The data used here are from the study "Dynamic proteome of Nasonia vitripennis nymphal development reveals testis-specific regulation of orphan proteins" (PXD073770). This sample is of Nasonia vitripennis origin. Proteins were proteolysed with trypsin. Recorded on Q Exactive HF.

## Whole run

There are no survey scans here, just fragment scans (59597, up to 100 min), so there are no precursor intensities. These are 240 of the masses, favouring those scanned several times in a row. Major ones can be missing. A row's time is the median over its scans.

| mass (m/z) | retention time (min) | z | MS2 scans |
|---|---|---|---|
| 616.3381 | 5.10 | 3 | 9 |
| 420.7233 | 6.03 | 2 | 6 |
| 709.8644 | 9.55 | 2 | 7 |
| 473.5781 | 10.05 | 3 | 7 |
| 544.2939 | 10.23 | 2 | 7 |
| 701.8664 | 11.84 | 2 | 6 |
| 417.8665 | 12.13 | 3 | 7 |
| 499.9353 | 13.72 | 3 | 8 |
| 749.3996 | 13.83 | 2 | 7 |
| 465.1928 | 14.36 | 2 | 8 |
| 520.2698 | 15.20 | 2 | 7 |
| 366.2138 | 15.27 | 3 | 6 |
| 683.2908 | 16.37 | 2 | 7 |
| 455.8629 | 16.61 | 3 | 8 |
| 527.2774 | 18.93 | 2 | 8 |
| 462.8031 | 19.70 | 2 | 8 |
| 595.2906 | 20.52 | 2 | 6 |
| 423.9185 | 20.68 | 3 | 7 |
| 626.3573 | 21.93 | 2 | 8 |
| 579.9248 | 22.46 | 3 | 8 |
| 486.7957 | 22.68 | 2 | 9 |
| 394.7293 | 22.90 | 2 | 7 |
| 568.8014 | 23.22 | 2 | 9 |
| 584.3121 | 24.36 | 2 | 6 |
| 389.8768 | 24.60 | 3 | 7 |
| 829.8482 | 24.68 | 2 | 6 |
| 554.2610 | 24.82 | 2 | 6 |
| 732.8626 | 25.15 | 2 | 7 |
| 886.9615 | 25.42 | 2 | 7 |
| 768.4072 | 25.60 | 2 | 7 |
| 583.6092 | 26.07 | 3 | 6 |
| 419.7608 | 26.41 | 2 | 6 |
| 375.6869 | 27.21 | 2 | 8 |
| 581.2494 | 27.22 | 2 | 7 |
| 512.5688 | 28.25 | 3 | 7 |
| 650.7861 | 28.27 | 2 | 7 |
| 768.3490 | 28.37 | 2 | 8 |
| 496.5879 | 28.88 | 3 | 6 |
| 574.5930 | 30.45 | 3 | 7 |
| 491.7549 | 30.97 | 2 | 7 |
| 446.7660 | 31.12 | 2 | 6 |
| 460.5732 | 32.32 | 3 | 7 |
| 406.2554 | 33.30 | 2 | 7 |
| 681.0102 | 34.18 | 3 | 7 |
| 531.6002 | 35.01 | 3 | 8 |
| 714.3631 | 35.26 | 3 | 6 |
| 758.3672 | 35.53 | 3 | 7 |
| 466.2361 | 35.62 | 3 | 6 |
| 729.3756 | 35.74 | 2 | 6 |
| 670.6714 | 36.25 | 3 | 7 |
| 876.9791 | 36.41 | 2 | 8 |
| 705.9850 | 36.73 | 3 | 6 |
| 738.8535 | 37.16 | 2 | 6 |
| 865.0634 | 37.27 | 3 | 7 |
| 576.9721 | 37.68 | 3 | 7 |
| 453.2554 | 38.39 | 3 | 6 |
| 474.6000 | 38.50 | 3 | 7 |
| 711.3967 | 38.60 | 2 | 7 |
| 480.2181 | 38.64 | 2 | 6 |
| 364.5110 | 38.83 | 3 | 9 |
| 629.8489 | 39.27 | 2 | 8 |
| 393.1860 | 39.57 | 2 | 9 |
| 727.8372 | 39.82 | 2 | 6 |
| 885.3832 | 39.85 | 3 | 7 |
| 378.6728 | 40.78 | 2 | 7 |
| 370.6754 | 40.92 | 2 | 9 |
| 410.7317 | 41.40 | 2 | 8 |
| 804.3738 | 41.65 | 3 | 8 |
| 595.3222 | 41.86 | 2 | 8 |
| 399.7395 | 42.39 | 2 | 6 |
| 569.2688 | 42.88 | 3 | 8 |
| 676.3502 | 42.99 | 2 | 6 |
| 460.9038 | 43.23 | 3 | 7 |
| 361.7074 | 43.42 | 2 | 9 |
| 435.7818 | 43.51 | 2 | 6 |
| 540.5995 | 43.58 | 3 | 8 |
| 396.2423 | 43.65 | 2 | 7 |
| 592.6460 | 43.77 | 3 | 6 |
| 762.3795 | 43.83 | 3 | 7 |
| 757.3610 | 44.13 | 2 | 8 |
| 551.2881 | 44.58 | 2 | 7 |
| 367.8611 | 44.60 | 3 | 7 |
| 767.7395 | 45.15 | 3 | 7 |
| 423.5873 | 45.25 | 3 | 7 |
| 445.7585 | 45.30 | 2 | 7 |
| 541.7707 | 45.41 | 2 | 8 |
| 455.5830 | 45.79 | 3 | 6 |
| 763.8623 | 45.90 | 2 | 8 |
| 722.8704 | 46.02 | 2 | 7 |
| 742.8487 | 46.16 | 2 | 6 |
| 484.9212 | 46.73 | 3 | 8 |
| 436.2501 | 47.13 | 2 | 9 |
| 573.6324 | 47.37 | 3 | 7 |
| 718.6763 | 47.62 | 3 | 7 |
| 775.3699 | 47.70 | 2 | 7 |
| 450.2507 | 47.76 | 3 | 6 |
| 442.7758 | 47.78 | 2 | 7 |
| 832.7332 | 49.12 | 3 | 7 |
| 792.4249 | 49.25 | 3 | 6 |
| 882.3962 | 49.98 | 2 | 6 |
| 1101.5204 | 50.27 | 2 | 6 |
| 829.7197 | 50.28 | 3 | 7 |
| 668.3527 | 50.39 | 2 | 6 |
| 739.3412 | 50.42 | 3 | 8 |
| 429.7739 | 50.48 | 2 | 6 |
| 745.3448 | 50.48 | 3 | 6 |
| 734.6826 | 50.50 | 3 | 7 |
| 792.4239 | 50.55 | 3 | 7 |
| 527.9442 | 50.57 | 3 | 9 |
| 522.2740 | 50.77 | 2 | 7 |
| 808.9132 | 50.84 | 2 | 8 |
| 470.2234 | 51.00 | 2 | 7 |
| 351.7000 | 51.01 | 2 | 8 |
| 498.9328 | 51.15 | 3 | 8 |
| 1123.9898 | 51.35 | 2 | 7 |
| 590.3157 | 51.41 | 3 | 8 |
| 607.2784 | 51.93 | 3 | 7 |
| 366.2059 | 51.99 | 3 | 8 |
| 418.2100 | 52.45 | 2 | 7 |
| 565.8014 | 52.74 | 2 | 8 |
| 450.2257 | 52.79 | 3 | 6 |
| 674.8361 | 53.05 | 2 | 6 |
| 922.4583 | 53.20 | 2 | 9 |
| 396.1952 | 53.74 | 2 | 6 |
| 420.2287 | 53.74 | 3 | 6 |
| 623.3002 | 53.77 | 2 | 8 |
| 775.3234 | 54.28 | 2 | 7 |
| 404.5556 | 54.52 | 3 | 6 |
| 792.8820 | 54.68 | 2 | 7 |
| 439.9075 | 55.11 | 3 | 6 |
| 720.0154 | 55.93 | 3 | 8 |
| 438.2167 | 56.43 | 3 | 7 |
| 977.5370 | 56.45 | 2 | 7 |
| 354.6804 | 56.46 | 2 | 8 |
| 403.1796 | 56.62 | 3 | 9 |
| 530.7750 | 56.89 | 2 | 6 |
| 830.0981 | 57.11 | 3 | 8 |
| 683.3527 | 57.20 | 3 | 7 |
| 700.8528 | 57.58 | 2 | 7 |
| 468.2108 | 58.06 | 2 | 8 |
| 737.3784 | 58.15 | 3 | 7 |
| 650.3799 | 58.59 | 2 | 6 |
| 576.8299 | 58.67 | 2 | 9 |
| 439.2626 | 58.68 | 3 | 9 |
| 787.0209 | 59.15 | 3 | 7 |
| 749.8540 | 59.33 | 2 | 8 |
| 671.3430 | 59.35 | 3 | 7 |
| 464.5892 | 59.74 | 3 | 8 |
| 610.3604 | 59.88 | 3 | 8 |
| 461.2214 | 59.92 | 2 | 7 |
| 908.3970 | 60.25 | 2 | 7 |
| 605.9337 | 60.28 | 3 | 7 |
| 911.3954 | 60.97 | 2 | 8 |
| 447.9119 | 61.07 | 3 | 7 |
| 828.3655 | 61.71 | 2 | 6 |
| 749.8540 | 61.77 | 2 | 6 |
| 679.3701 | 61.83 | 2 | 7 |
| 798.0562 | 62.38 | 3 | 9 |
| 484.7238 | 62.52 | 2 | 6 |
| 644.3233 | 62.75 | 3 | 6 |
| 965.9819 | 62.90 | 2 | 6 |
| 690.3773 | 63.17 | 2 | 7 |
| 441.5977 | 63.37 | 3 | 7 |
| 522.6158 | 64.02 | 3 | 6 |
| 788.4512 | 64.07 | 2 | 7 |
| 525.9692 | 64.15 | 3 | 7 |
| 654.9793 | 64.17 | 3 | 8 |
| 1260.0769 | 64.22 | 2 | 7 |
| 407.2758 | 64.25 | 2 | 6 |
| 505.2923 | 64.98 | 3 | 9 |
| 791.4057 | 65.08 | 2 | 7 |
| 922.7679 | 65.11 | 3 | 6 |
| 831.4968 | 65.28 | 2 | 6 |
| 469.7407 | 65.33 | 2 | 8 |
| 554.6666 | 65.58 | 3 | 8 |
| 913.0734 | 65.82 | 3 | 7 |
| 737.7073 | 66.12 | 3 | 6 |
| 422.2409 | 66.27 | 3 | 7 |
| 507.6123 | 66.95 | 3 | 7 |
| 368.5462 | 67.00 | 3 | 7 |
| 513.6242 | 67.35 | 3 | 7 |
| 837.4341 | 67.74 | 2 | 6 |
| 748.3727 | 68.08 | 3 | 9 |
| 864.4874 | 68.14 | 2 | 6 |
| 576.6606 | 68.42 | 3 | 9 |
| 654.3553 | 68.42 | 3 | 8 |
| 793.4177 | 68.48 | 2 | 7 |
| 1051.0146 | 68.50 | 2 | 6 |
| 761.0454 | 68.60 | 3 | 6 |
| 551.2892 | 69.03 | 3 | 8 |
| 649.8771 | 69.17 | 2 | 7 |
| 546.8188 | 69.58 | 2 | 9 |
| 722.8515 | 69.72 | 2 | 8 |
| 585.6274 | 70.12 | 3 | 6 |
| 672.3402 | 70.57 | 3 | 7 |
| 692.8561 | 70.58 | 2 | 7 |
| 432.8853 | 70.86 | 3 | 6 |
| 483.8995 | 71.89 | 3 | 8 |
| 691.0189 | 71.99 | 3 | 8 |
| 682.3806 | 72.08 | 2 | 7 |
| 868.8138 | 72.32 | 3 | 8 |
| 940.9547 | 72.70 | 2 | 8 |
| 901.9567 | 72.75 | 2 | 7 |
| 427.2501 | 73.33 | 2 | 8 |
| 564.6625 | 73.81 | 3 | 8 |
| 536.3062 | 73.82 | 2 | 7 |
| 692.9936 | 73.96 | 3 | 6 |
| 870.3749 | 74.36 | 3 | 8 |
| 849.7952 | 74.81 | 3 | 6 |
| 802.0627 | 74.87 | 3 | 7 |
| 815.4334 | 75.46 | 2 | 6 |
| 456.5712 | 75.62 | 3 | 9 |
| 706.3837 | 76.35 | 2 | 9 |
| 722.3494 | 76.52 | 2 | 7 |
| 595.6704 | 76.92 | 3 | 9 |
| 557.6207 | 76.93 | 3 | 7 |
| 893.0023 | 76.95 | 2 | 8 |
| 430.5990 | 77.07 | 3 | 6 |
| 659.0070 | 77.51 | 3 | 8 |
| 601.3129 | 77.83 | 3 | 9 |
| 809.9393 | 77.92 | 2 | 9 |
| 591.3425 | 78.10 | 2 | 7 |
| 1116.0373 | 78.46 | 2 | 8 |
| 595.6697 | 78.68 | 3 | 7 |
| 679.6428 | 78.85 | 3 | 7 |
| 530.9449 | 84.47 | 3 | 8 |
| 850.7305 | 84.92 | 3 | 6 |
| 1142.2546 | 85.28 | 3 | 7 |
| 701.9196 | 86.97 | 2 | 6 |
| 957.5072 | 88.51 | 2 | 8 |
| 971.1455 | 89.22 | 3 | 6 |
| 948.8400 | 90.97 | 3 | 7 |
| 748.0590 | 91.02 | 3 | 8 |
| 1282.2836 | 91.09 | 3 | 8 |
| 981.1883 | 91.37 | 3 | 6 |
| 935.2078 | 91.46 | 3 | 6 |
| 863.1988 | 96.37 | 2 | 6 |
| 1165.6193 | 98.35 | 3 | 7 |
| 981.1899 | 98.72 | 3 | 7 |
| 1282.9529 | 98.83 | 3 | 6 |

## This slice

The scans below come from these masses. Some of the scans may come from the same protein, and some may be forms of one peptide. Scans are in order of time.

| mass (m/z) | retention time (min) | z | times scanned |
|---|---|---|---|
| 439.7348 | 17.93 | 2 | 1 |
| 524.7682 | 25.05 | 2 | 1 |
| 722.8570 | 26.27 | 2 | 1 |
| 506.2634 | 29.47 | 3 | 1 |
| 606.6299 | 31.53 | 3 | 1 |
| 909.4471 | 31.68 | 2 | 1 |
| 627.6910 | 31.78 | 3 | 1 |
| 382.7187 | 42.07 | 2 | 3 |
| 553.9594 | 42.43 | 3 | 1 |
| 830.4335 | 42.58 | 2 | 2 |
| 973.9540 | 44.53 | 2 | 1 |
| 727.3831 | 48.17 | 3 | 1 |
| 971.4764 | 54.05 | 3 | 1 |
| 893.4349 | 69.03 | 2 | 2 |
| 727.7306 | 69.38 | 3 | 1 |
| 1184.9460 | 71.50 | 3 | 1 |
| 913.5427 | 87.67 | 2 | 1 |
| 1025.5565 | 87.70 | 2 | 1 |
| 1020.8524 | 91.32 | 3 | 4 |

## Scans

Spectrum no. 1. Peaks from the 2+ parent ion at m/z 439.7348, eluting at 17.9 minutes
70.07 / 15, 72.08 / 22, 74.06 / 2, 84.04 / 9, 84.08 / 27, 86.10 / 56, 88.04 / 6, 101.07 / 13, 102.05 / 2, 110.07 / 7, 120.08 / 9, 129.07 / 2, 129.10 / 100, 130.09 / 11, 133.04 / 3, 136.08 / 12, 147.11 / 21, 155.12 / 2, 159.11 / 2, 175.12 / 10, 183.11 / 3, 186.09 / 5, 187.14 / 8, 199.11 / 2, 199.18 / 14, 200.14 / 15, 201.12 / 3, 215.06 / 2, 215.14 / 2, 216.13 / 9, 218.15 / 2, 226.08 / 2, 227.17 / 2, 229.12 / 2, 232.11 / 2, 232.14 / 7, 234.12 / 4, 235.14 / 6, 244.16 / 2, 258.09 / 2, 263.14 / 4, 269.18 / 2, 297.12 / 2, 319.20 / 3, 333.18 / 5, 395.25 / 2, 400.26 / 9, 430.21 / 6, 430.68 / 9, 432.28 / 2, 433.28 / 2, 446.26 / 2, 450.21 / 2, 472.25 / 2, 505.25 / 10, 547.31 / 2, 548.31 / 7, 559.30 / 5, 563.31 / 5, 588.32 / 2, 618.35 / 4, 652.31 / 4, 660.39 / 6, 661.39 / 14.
Peaks accounted for: no assignments
Top candidate: none found

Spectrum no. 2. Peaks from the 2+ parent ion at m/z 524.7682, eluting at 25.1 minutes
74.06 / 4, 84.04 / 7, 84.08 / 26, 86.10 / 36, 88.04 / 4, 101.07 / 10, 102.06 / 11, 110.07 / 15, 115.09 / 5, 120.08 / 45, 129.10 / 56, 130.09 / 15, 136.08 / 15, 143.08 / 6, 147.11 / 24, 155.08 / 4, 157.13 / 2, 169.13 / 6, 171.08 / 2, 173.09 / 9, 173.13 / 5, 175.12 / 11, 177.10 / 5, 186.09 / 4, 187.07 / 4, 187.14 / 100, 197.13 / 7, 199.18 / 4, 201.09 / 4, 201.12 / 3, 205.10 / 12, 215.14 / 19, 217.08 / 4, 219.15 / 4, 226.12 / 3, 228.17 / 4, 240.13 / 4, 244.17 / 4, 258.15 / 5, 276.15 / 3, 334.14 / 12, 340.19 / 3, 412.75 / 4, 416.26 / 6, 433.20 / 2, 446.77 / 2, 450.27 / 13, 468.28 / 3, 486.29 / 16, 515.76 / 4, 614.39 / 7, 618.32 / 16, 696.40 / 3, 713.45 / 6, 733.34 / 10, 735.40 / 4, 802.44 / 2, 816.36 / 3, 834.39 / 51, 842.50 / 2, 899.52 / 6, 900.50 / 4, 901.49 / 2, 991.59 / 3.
Peaks accounted for: 175.12 is y1 +R; 416.26 is y3 +QI; 618.32 is y5 +SD; 733.34 is y6 +D; 834.39 is y7 +T; 215.14 is b2 +TI; 197.13 is b2-H2O; 74.06 is a1; 187.14 is a2; 515.76 is precursor-H2O^2; 84.04 is imm Q-NH3; 86.10 is imm L/I; 88.04 is imm D; 101.07 is imm Q
Top candidate: TITDSDQIR (high)
Source protein: Cleavage stimulation factor subunit 1 (A0A7M7PVQ8)

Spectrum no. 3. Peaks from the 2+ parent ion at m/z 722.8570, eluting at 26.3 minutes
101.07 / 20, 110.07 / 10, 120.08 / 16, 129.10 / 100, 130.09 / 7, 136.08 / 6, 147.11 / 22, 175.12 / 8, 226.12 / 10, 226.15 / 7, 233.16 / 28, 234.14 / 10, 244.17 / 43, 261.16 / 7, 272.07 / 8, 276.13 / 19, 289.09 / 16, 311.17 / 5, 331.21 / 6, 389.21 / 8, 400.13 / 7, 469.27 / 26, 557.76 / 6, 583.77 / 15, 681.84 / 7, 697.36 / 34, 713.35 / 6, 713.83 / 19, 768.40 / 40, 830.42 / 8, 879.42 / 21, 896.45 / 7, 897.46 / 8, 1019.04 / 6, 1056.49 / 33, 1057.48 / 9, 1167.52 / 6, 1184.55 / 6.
Peaks accounted for: 147.11 is y1 +K; 244.17 is y2 +P; 469.27 is y4 +PQ; 697.36 is y7 +GGN; 768.40 is y8 +A; 896.45 is y9 +Q; 1056.49 is y10 +C[Carbamidomethyl]; 1184.55 is y11 +Q; 261.16 is b2 +IF; 389.21 is b3 +Q; 129.10 is y1-H2O; 130.09 is y1-NH3; 226.15 is y2-H2O; 879.42 is y9-NH3; 1167.52 is y11-NH3; 233.16 is a2; 226.12 is int. PQ; 276.13 is int. FQ; 289.09 is int. QC[Carbamidomethyl]; 101.07 is imm Q; 120.08 is imm F
Top candidate: IFQC[Carbamidomethyl]QAGGNPQPK (high)
Source protein: Protein sidekick (A0A7M7IX37)

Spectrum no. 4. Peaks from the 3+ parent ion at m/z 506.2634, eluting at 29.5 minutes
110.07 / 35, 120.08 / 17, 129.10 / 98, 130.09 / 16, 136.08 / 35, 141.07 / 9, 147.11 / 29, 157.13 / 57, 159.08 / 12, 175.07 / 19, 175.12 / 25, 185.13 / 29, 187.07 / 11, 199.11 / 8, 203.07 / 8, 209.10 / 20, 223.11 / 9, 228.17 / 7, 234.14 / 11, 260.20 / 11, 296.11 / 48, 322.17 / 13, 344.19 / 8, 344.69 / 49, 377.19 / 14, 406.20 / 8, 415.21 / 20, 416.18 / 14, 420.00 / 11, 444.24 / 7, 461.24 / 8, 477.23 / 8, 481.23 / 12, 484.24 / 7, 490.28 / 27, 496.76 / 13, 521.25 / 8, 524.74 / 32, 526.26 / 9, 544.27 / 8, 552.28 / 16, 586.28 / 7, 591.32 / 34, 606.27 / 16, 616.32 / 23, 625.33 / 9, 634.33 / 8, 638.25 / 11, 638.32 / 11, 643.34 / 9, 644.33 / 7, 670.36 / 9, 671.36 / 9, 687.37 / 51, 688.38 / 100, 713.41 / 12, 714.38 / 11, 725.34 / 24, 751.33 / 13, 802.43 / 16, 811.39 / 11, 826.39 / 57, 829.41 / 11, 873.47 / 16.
Peaks accounted for: 175.12 is y1 +R; 377.19 is y2 +W[Oxidation]; 490.28 is y3 +L; 591.32 is y4 +T; 688.38 is y5 +P; 344.69 is y5^2; 552.28 is y9^2; 616.32 is y10^2 +K; 444.24 is y11^3 +V; 187.07 is b2 +AD; 586.28 is b6; 714.38 is b7 +K; 829.41 is b8 +D; 415.21 is b8^2; 670.36 is y5-H2O; 671.36 is y5-NH3; 199.11 is b4-NH3^2; 811.39 is b8-H2O; 406.20 is b8-H2O^2; 159.08 is a2; 416.18 is int. GDKD
Top candidate: ADVKGDKDPTLW[Oxidation]R (fairly high)
Source protein: Nucleolin-like (A0A7M7QGE7)

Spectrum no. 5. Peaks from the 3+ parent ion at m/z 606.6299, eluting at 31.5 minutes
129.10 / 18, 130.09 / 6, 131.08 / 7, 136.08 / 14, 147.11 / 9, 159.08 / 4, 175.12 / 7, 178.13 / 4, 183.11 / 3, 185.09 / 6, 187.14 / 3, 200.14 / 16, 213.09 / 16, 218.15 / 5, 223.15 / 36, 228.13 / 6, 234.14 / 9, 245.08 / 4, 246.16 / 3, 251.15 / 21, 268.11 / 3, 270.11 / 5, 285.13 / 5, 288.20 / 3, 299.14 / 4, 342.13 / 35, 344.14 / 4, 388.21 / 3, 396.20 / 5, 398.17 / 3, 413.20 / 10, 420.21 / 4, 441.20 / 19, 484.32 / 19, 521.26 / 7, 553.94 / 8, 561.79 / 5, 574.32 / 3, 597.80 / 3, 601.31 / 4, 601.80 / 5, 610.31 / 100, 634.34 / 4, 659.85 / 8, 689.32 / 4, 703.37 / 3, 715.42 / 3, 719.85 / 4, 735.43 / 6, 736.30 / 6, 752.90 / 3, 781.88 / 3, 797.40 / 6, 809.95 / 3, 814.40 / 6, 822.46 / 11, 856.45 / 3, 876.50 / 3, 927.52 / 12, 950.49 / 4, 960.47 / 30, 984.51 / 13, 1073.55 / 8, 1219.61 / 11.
Peaks accounted for: 175.12 is y1 +R; 288.20 is y2 +I; 484.32 is y4 +PV; 735.43 is y7 +GGH; 822.46 is y8 +S; 561.79 is y11^2 +GDQ; 1219.61 is y12 +P; 610.31 is y12^2; 659.85 is y13^2 +V; 781.88 is y15^2 +DE; 553.94 is y16^3 +P; 159.08 is b2 +SA; 601.31 is y12-H2O^2; 601.80 is y12-NH3^2; 131.08 is a2; 228.13 is a3; 270.11 is int. PGD; 342.13 is int. PDE; 344.14 is int. DEV; 398.17 is int. PGDQ; 441.20 is int. PDEV
Top candidate: SAPDEVPGDQSGGHPVIR (high)
Source protein: Cleavage stimulation factor subunit 1 (A0A7M7PVQ8)

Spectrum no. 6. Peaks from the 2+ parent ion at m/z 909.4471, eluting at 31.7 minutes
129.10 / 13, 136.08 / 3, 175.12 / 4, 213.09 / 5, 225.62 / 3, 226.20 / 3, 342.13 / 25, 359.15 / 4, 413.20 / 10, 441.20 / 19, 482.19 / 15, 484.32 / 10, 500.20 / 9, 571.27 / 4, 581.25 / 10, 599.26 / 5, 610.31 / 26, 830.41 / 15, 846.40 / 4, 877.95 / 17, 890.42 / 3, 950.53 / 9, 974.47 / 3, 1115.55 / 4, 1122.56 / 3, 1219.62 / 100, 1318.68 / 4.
Same neutral mass as scan 5, at another charge and at about the same time. The peaks in common include that scan's y1, y4, y12 and y12^2.
Peaks accounted for: 175.12 is y1 +R; 484.32 is y4 +PVI; 950.53 is y9; 1122.56 is y11 +GD; 1219.62 is y12 +P; 610.31 is y12^2; 1318.68 is y13 +V; 830.41 is y16^2 +PDE; 500.20 is b5; 599.26 is b6 +V; 482.19 is b5-H2O; 581.25 is b6-H2O; 571.27 is a6; 213.09 is int. PD; 342.13 is int. PDE; 441.20 is int. PDEV
Top candidate: SAPDEVPGDQSGGHPVIR (fairly high)
Source protein: Cleavage stimulation factor subunit 1 (A0A7M7PVQ8)

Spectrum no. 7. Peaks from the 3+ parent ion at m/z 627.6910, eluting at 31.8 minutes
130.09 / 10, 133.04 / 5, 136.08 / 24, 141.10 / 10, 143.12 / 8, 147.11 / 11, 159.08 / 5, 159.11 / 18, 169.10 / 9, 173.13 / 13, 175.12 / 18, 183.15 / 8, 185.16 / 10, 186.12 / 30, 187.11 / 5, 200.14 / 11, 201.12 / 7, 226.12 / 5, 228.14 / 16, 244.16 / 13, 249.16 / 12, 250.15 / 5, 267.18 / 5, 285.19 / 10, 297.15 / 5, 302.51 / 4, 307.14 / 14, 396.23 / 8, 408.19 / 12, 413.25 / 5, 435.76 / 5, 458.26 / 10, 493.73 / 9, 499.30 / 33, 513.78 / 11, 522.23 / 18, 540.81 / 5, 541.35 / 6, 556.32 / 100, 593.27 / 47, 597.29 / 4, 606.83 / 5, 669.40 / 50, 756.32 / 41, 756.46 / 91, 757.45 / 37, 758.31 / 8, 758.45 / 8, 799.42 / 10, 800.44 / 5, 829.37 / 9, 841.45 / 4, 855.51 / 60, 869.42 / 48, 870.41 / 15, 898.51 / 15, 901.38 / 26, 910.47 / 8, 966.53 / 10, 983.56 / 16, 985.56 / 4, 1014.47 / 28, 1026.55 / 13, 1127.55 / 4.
Peaks accounted for: 175.12 is y1 +R; 499.30 is y4 +PQV; 250.15 is y4^2; 556.32 is y5 +G; 669.40 is y6 +L; 855.51 is y8 +VS; 983.56 is y9 +Q; 186.12 is b2 +GK; 285.19 is b3 +V; 413.25 is b4 +Q; 541.35 is b5 +K; 799.42 is b7 +EE; 898.51 is b8 +V; 1026.55 is b9 +Q; 513.78 is b9^2; 606.83 is b11^2 +VS; 966.53 is y9-NH3; 169.10 is b2-NH3; 267.18 is b3-H2O; 396.23 is b4-NH3
Top candidate: GKVQKEEVQVSLGPQVR (high)
Source protein: 40S ribosomal protein S14 (100118332, A0A7M7G7M3)
Probable second peptide in the scan: GAKPAC[Carbamidomethyl]GSDGILYANTC[Carbamidomethyl]K (3+), giving 147.11 is y1; 307.14 is y2; 408.19 is y3; 522.23 is y4; 593.27 is y5; 869.42 is y7; 901.38 is b10; 1014.47 is b11; 1127.55 is b12

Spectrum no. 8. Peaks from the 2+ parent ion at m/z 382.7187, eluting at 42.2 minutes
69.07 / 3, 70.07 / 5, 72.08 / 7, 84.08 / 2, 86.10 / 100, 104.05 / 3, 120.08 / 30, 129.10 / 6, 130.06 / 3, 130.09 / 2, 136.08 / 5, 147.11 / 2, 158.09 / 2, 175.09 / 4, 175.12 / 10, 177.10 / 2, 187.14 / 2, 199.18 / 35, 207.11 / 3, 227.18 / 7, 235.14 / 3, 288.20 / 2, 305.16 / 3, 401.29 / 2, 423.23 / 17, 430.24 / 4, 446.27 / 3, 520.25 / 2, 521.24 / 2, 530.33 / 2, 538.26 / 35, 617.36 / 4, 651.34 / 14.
Peaks accounted for: no assignments
Top candidate: no reliable match

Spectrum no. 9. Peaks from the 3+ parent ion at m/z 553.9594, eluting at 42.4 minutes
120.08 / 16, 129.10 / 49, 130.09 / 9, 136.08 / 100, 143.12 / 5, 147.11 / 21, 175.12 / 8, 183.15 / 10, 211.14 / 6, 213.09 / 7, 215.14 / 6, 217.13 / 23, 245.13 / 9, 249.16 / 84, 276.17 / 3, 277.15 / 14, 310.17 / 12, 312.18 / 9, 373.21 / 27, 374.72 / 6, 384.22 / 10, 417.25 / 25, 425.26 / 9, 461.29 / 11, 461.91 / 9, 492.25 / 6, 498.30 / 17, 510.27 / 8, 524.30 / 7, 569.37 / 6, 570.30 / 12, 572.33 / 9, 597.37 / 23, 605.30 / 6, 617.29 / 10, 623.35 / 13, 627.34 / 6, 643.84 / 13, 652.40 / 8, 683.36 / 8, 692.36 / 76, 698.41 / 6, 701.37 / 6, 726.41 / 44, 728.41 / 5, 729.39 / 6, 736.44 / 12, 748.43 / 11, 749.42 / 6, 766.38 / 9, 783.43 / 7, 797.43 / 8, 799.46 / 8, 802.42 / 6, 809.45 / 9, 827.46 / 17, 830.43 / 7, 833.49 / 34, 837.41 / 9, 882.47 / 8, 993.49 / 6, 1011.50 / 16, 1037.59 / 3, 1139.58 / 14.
Peaks accounted for: 147.11 is y1 +K; 310.17 is y2 +Y; 524.30 is y4 +TL; 652.40 is y5 +K; 384.22 is y6^2 +D; 1011.50 is y8 +ED; 1139.58 is y9 +K; 570.30 is y9^2; 643.84 is y10^2 +F; 692.36 is y11^2 +P; 461.91 is y11^3; 277.15 is b2 +YL; 129.10 is y1-H2O; 130.09 is y1-NH3; 749.42 is y6-H2O; 993.49 is y8-H2O; 683.36 is y11-H2O^2; 249.16 is a2; 830.43 is precursor^2; 183.15 is int. LP-CO; 211.14 is int. LP; 215.14 is int. TL; 217.13 is int. PF-CO; 245.13 is int. PF; 276.17 is int. FK; 617.29 is int. PFKED; 120.08 is imm F; 136.08 is imm Y
Top candidate: YLPFKEDDKTLYK (high)
Source protein: Nucleolin-like (A0A7M7QGE7)
Probable second peptide in the scan: LREVVETPLLHPEK (3+), giving 373.21 is y3; 498.30 is b4; 510.27 is y4; 597.37 is b5; 623.35 is y5; 726.41 is b6; 736.44 is y6; 827.46 is b7; 833.49 is y7; 1037.59 is b9

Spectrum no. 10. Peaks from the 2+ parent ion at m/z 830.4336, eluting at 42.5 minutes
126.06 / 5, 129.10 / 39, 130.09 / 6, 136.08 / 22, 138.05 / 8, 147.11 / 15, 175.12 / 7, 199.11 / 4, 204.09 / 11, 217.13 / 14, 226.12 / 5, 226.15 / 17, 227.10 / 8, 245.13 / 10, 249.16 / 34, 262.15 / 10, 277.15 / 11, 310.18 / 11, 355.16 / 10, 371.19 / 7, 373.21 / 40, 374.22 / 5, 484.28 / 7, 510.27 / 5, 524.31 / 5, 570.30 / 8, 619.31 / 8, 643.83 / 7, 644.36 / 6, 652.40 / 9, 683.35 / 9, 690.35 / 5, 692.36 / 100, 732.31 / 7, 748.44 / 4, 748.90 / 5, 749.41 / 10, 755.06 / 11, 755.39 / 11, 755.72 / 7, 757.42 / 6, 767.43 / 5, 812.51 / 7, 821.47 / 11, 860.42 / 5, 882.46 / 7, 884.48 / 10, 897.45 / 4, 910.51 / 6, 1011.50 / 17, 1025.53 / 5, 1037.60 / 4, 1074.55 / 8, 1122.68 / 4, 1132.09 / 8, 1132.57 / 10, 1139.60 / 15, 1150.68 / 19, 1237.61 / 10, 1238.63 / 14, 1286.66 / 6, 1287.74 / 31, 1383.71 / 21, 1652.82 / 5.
Same neutral mass as scan 9, in a different charge state and at about the same time. Shared peaks include scan 9's y2, y4, y5, y8, y9, y9^2, y10^2 and y11^2.
Peaks accounted for: 147.11 is y1 +K; 310.18 is y2 +Y; 524.31 is y4 +TL; 652.40 is y5 +K; 767.43 is y6 +D; 882.46 is y7 +D; 1011.50 is y8 +E; 1139.60 is y9 +K; 570.30 is y9^2; 1286.66 is y10 +F; 643.83 is y10^2; 1383.71 is y11 +P; 692.36 is y11^2; 748.90 is y12^2 +L; 277.15 is b2 +YL; 1237.61 is b10; 619.31 is b10^2; 129.10 is y1-H2O; 130.09 is y1-NH3; 683.35 is y11-H2O^2; 249.16 is a2; 217.13 is int. PF-CO; 245.13 is int. PF; 136.08 is imm Y
Top candidate: YLPFKEDDKTLYK (high)
Source protein: Nucleolin-like (A0A7M7QGE7)
Probable second peptide in the scan: LREVVETPLLHPEK (2+), giving 373.21 is y3; 510.27 is y4; 1037.60 is b9; 1150.68 is b10; 1287.74 is b11

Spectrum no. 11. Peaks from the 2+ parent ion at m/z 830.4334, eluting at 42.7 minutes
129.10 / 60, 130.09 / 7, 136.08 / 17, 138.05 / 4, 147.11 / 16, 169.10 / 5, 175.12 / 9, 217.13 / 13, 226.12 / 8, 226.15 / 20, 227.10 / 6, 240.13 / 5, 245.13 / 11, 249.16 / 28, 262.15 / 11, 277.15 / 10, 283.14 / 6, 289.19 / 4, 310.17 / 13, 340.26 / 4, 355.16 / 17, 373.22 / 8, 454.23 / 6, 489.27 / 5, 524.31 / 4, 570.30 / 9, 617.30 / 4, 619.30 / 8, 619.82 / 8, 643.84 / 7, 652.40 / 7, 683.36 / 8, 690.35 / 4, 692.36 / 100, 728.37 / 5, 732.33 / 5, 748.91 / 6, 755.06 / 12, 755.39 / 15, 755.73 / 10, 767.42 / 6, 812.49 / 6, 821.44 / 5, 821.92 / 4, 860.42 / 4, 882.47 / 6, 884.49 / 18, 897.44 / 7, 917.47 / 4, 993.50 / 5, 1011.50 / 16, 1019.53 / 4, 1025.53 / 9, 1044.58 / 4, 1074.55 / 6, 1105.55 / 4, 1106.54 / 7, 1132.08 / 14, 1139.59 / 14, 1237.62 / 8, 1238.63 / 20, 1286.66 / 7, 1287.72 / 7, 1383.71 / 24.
Same precursor as scan 10 and at about the same time. Recurring here: scan 10's y8, y9, y9^2, y10, y10^2, y11, y11^2 and y12^2.
Peaks accounted for: 147.11 is y1 +K; 310.17 is y2 +Y; 524.31 is y4 +TL; 652.40 is y5 +K; 767.42 is y6 +D; 1011.50 is y8 +ED; 1139.59 is y9 +K; 570.30 is y9^2; 1286.66 is y10 +F; 643.84 is y10^2; 1383.71 is y11 +P; 692.36 is y11^2; 748.91 is y12^2 +L; 277.15 is b2 +YL; 1237.62 is b10; 619.30 is b10^2; 129.10 is y1-H2O; 130.09 is y1-NH3; 993.50 is y8-H2O; 683.36 is y11-H2O^2; 249.16 is a2; 821.44 is precursor-H2O^2; 821.92 is precursor-NH3^2; 217.13 is int. PF-CO; 245.13 is int. PF; 617.30 is int. PFKED; 136.08 is imm Y
Top candidate: YLPFKEDDKTLYK (high)
Source protein: Nucleolin-like (A0A7M7QGE7)

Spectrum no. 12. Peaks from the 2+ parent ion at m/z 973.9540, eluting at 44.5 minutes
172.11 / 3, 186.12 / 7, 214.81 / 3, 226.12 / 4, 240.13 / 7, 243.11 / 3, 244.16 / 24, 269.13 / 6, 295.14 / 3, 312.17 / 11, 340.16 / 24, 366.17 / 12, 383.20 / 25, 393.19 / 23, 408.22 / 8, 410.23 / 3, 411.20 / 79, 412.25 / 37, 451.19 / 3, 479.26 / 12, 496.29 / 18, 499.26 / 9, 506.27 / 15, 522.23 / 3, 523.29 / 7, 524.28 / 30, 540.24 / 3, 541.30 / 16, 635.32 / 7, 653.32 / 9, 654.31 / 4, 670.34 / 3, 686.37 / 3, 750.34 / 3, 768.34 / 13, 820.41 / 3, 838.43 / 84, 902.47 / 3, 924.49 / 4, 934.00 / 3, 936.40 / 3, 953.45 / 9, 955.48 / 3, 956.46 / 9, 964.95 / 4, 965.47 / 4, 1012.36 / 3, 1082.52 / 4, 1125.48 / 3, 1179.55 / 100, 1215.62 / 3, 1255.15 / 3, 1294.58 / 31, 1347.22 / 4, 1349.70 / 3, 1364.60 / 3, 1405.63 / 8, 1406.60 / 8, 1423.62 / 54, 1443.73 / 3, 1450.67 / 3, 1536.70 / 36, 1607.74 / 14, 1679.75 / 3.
Peaks accounted for: 244.16 is y2 +PK; 412.25 is y4 +PA; 541.30 is y5 +E; 670.34 is y6 +E; 838.43 is y8 +PA; 953.45 is y9 +D; 1179.55 is y11 +PE; 1294.58 is y12 +D; 1423.62 is y13 +E; 1536.70 is y14 +I; 1607.74 is y15 +A; 269.13 is b4; 340.16 is b5 +A; 411.20 is b6 +A; 524.28 is b7 +I; 653.32 is b8 +E; 1406.60 is b15; 523.29 is y5-H2O; 820.41 is y8-H2O; 393.19 is b6-H2O; 506.27 is b7-H2O; 635.32 is b8-H2O; 750.34 is b9-H2O; 312.17 is a5; 383.20 is a6; 496.29 is a7; 964.95 is precursor-H2O^2; 226.12 is int. GPA; 240.13 is int. PAA
Top candidate: GGGPAAIEDPEDPAEEPAPK (high)
Source protein: FCH and double SH3 domains protein 2 (A0A7M7J2Z3)

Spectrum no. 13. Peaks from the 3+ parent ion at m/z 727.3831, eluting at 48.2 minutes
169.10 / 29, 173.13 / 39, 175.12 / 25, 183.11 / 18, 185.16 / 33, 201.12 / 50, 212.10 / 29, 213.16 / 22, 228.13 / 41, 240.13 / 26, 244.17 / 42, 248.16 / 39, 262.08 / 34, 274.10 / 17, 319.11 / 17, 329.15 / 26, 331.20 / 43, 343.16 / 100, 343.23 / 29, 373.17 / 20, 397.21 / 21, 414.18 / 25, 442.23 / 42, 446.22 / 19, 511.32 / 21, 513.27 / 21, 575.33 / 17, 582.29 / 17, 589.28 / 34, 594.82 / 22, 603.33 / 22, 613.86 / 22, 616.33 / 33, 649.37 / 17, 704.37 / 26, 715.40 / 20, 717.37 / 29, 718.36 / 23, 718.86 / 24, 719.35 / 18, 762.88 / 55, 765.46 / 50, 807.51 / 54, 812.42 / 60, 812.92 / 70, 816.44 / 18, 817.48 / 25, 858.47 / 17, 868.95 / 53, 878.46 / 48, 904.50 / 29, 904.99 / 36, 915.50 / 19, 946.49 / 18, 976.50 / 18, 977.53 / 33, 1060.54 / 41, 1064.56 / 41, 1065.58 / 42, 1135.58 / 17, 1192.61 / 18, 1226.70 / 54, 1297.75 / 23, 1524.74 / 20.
Peaks accounted for: 248.16 is y2 +TK; 589.28 is y5 +PED; 717.37 is y6 +K; 816.44 is y7 +V; 915.50 is y8 +V; 1226.70 is y11 +PTI; 613.86 is y11^2; 1297.75 is y12 +A; 649.37 is y12^2; 904.50 is y17^2; 201.12 is b2 +VT; 373.17 is b4 +GD; 183.11 is b2-H2O; 240.13 is b3-H2O; 173.13 is a2; 274.10 is int. TGD; 397.21 is int. EVAP; 582.29 is int. PNAEVA; 904.99 is y17^2+i
Top candidate: VTGDPNAEVAPTIVVKPEDTK (fairly high)
Source protein: Protein sidekick (A0A7M7IX37)
Probable second peptide in the scan: M[Oxidation]NGASVYVGIDPSK (2+), giving 262.08 is b2; 319.11 is b3; 331.20 is y3; 446.22 is y4; 616.33 is y6; 715.40 is y7; 878.46 is y8; 977.53 is y9; 1064.56 is y10; 1192.61 is y12

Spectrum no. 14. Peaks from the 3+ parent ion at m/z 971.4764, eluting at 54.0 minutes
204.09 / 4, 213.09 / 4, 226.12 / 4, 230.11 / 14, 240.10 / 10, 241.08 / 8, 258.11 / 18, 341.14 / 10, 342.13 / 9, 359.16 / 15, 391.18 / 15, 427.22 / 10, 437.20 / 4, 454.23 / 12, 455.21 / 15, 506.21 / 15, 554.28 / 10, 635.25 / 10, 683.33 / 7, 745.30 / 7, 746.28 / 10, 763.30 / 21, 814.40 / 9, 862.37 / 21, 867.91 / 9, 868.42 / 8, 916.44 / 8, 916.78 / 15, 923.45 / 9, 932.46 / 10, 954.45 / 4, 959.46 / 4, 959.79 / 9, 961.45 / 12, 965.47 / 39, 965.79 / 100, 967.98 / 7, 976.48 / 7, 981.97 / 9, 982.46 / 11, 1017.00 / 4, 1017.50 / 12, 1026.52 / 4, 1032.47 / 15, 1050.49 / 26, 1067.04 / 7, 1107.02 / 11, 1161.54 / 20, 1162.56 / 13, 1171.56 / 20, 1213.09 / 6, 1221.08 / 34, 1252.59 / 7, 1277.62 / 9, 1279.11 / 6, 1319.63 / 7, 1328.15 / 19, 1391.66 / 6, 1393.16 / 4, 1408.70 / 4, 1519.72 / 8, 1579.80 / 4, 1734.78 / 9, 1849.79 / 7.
Peaks accounted for: 391.18 is y3 +KDE; 506.21 is y4 +D; 635.25 is y5 +E; 763.30 is y6 +Q; 862.37 is y7 +V; 961.45 is y8 +V; 1032.47 is y9 +A; 1161.54 is y10 +E; 1734.78 is y15; 867.91 is y15^2; 1849.79 is y16 +D; 981.97 is y17^2 +L; 1050.49 is y18^2 +H; 1107.02 is y19^2 +L; 1171.56 is y20^2 +E; 1221.08 is y21^2 +V; 1277.62 is y22^2 +I; 1328.15 is y23^2 +T; 258.11 is b2 +QE; 359.16 is b3 +T; 1408.70 is b12; 976.48 is b17^2; 745.30 is y6-H2O; 746.28 is y6-NH3; 1162.56 is y20-H2O^2; 1319.63 is y23-NH3^2; 240.10 is b2-H2O; 241.08 is b2-NH3; 341.14 is b3-H2O; 342.13 is b3-NH3; 454.23 is b4-H2O; 455.21 is b4-NH3; 554.28 is b5-NH3; 683.33 is b6-NH3; 1391.66 is b12-NH3; 1519.72 is b13-NH3; 932.46 is b16-NH3^2; 967.98 is b17-NH3^2; 1017.00 is b18-H2O^2; 1017.50 is b18-NH3^2; 1067.04 is b19-NH3^2; 1252.59 is b22-H2O^2; 230.11 is a2; 965.47 is precursor-H2O^3; 965.79 is precursor-NH3^3
Top candidate: QETIVELHLDTEQSKEAVVQEDKDE (high)
Source protein: Nucleolin-like (A0A7M7QGE7)

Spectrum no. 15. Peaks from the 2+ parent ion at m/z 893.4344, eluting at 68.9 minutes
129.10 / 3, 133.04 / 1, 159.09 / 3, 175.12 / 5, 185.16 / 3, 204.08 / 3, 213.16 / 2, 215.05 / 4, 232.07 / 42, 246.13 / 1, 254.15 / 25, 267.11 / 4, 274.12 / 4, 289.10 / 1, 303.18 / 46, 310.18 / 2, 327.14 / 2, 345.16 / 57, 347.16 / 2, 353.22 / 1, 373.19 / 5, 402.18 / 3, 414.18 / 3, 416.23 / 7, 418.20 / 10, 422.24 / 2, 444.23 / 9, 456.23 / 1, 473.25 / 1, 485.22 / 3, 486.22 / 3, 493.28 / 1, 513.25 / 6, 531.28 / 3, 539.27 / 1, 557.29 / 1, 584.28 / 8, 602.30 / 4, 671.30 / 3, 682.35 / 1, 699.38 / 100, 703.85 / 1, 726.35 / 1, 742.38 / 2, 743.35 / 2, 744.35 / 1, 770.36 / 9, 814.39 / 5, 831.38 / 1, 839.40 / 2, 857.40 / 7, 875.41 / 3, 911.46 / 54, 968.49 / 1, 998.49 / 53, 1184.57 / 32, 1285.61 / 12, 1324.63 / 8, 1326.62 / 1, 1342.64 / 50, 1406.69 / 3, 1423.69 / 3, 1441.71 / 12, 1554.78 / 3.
Peaks accounted for: 1342.64 is y11; 444.23 is b3 +KWE; 998.49 is b7; 1326.62 is b10 +QAE; 129.10 is y1-H2O; 770.36 is y7-H2O; 1324.63 is y11-H2O; 416.23 is a3; 159.09 is imm W
Top candidate: KWEFIFM[Oxidation]QAEAQNK (low) / AC[Carbamidomethyl]LVGTWSPDPAINQR selected as M+1 (very low)
Source protein: Regulator of G-protein signaling 7 (A0A7M7HA23), if the peptide is right

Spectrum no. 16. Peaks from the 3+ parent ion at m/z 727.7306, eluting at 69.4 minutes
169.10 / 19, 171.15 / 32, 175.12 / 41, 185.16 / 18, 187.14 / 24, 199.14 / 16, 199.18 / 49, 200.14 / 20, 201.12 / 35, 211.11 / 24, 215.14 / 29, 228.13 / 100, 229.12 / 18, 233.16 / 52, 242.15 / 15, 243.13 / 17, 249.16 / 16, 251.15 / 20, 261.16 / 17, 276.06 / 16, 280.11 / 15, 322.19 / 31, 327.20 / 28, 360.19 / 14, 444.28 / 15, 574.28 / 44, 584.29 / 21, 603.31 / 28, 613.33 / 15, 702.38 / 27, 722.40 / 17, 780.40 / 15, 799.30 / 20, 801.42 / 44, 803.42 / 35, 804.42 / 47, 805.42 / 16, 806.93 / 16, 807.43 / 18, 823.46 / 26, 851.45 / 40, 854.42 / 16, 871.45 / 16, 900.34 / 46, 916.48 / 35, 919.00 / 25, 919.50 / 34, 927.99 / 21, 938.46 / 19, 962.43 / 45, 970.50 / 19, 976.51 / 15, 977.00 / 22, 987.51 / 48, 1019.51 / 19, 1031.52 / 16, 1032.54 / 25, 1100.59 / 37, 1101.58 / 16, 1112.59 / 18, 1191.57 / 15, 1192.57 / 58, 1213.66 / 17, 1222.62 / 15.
Peaks accounted for: 574.28 is y6; 702.38 is y7 +K; 916.48 is y9 +DV; 987.51 is y10 +A; 1100.59 is y11 +I; 1213.66 is y12 +L; 806.93 is y16^2; 871.45 is y17^2 +E; 927.99 is y18^2 +L; 228.13 is b2 +VQ; 327.20 is b3 +V; 1032.54 is y20-H2O^2; 211.11 is b2-NH3; 200.14 is a2; 807.43 is y16^2+i
Top candidate: VQVLENGDLLIADVKPSDAGK (high)
Source protein: Protein sidekick (A0A7M7IX37)

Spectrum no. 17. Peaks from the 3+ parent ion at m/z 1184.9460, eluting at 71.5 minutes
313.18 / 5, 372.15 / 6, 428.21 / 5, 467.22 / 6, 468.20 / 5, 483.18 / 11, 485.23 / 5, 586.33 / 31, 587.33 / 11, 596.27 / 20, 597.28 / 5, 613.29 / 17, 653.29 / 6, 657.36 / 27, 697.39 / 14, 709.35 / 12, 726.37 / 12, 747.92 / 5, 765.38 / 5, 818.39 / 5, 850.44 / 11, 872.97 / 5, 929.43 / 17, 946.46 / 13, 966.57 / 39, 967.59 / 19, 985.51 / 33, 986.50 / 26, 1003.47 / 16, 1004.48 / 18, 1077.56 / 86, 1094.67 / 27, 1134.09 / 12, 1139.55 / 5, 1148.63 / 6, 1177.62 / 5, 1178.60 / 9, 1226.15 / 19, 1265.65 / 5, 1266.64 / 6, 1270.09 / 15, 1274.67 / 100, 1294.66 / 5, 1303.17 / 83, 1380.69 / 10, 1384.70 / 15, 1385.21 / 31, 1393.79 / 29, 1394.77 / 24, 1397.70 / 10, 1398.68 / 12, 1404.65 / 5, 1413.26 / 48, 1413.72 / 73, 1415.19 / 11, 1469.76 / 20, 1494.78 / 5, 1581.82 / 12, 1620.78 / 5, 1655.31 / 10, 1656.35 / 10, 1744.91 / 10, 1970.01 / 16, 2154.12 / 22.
Peaks accounted for: no assignments
Top candidate: unknown

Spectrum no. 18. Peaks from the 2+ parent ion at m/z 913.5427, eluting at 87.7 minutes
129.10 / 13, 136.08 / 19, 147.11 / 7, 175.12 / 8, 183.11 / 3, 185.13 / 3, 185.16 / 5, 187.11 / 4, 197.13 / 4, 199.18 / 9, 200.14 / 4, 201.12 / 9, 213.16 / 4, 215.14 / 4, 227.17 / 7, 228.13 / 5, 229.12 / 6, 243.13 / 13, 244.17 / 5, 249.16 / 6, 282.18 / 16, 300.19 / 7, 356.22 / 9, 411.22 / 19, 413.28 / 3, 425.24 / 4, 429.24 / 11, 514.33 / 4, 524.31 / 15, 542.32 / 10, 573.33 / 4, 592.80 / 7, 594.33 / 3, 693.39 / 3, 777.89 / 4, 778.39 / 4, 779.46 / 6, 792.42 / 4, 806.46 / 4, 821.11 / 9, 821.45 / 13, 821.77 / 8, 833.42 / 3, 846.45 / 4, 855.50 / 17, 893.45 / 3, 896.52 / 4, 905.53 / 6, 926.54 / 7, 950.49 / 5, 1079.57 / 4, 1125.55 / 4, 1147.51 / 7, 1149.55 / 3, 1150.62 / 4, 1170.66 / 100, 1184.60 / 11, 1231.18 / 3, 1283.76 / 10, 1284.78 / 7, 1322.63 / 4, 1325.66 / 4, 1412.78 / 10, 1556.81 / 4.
Peaks accounted for: 175.12 is y1 +R; 855.50 is y8; 926.54 is y9 +A; 1170.66 is y11 +PF; 1412.78 is y13 +EL; 201.12 is b2 +LS; 300.19 is b3 +V; 413.28 is b4 +I; 542.32 is b5 +E; 183.11 is b2-H2O; 282.18 is b3-H2O; 524.31 is b5-H2O; 514.33 is a5; 185.16 is int. VI-CO; 187.11 is int. SV; 200.14 is int. IN-CO; 213.16 is int. VI; 215.14 is int. IE-CO; 228.13 is int. IN; 243.13 is int. IE; 356.22 is int. IEL; 429.24 is int. SVIE
Top candidate: LSVIELPFAPINVVASR selected as M+1 (fairly high)
Source protein: Protein sidekick (A0A7M7IX37)

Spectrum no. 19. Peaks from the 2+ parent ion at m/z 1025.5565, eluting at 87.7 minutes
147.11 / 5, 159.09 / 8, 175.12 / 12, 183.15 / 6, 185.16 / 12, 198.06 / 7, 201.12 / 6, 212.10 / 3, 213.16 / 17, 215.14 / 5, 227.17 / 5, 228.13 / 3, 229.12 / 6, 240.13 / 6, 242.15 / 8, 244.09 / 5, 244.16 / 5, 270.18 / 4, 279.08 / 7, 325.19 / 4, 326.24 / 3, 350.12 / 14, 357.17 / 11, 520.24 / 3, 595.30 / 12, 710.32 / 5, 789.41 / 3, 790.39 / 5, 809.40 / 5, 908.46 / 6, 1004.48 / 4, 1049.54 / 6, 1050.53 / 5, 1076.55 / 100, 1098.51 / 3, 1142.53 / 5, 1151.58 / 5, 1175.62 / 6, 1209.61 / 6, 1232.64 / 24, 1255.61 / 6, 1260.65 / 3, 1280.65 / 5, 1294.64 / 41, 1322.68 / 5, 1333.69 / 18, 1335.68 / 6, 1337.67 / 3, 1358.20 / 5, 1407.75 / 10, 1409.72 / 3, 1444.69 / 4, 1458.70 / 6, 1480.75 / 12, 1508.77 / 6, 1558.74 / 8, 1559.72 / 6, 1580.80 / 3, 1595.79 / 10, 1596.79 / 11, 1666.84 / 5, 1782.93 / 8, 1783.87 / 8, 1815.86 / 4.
Peaks accounted for: no assignments
Top candidate: unassigned
Part of the spectrum fits: VILQDFTGVPAVVDFAAMR (2+), giving 175.12 is y1; 213.16 is b2; 326.24 is b3; 595.30 is y5; 710.32 is y6; 1076.55 is y10; 1175.62 is y11; 1232.64 is y12; 1333.69 is y13; 1595.79 is y15

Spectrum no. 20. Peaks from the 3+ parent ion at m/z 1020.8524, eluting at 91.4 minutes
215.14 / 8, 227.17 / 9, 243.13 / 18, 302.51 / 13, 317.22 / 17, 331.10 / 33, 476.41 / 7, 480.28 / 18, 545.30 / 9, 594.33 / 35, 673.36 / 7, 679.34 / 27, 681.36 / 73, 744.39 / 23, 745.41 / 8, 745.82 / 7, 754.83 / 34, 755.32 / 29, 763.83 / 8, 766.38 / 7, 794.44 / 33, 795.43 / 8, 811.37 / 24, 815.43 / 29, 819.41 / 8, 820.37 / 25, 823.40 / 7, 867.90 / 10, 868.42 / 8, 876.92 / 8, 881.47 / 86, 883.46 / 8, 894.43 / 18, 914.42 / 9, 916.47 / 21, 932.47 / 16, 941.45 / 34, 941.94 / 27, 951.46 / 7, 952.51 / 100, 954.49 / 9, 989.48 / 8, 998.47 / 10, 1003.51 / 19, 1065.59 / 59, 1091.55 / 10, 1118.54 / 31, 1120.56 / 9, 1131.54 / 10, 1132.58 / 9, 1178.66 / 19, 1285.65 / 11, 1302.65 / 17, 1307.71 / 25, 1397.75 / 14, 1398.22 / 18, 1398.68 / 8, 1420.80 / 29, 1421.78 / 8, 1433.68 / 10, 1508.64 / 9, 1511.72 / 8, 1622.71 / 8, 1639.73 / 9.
Peaks accounted for: no assignments
Top candidate: none found
Part of the spectrum fits: ELHDAISGAGTDEETIIEILASLSNYGIK (3+), giving 243.13 is b2; 317.22 is y3; 480.28 is y4; 594.33 is y5; 679.34 is b6; 681.36 is y6; 766.38 is b7; 794.44 is y7; 881.47 is y8; 894.43 is b9; 951.46 is b10; 952.51 is y9; 1065.59 is y10; 1420.80 is y13

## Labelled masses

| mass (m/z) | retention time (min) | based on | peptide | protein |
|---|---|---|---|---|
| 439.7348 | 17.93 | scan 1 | not assigned | - |
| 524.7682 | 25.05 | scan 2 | TITDSDQIR | Cleavage stimulation factor subunit 1 (A0A7M7PVQ8) |
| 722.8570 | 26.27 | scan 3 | IFQC[Carbamidomethyl]QAGGNPQPK | Protein sidekick (A0A7M7IX37) |
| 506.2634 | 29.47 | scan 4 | ADVKGDKDPTLW[Oxidation]R | Nucleolin-like (A0A7M7QGE7) |
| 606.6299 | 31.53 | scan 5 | SAPDEVPGDQSGGHPVIR | Cleavage stimulation factor subunit 1 (A0A7M7PVQ8) |
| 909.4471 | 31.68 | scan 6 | SAPDEVPGDQSGGHPVIR | Cleavage stimulation factor subunit 1 (A0A7M7PVQ8) |
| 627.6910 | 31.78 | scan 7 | GKVQKEEVQVSLGPQVR | 40S ribosomal protein S14 (A0A7M7G7M3) |
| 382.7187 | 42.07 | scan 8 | not assigned | - |
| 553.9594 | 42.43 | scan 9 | YLPFKEDDKTLYK | Nucleolin-like (A0A7M7QGE7) |
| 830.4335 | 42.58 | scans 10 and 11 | YLPFKEDDKTLYK | Nucleolin-like (A0A7M7QGE7) |
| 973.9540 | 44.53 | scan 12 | GGGPAAIEDPEDPAEEPAPK | FCH and double SH3 domains protein 2 (A0A7M7J2Z3) |
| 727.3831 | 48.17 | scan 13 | VTGDPNAEVAPTIVVKPEDTK | Protein sidekick (A0A7M7IX37) |
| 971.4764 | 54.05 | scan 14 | QETIVELHLDTEQSKEAVVQEDKDE | Nucleolin-like (A0A7M7QGE7) |
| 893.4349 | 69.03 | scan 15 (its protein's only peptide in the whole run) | KWEFIFM[Oxidation]QAEAQNK (only a guess) | Regulator of G-protein signaling 7 (A0A7M7HA23), if the peptide is right (rests on one peptide) |
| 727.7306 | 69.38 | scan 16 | VQVLENGDLLIADVKPSDAGK | Protein sidekick (A0A7M7IX37) |
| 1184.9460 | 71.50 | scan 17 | not assigned | - |
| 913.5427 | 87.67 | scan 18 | LSVIELPFAPINVVASR selected as M+1 | Protein sidekick (A0A7M7IX37) |
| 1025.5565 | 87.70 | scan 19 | not assigned | - |
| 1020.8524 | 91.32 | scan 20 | not assigned | - |

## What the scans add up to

- Scans 2, 5 and 6: 2 peptides of Cleavage stimulation factor subunit 1 (A0A7M7PVQ8). These scans cover residues 153-170 and 216-224 of its 434 residues.
- Scans 3, 13, 16 and 18: 4 peptides of Protein sidekick (A0A7M7IX37). These scans cover residues 87-99, 246-266, 535-555 and 667-683 of its 2256 residues.
- Scans 4, 9, 10, 11 and 14: 3 peptides of Nucleolin-like (A0A7M7QGE7). These scans cover residues 128-140, 150-162 and 191-215 of its 215 residues.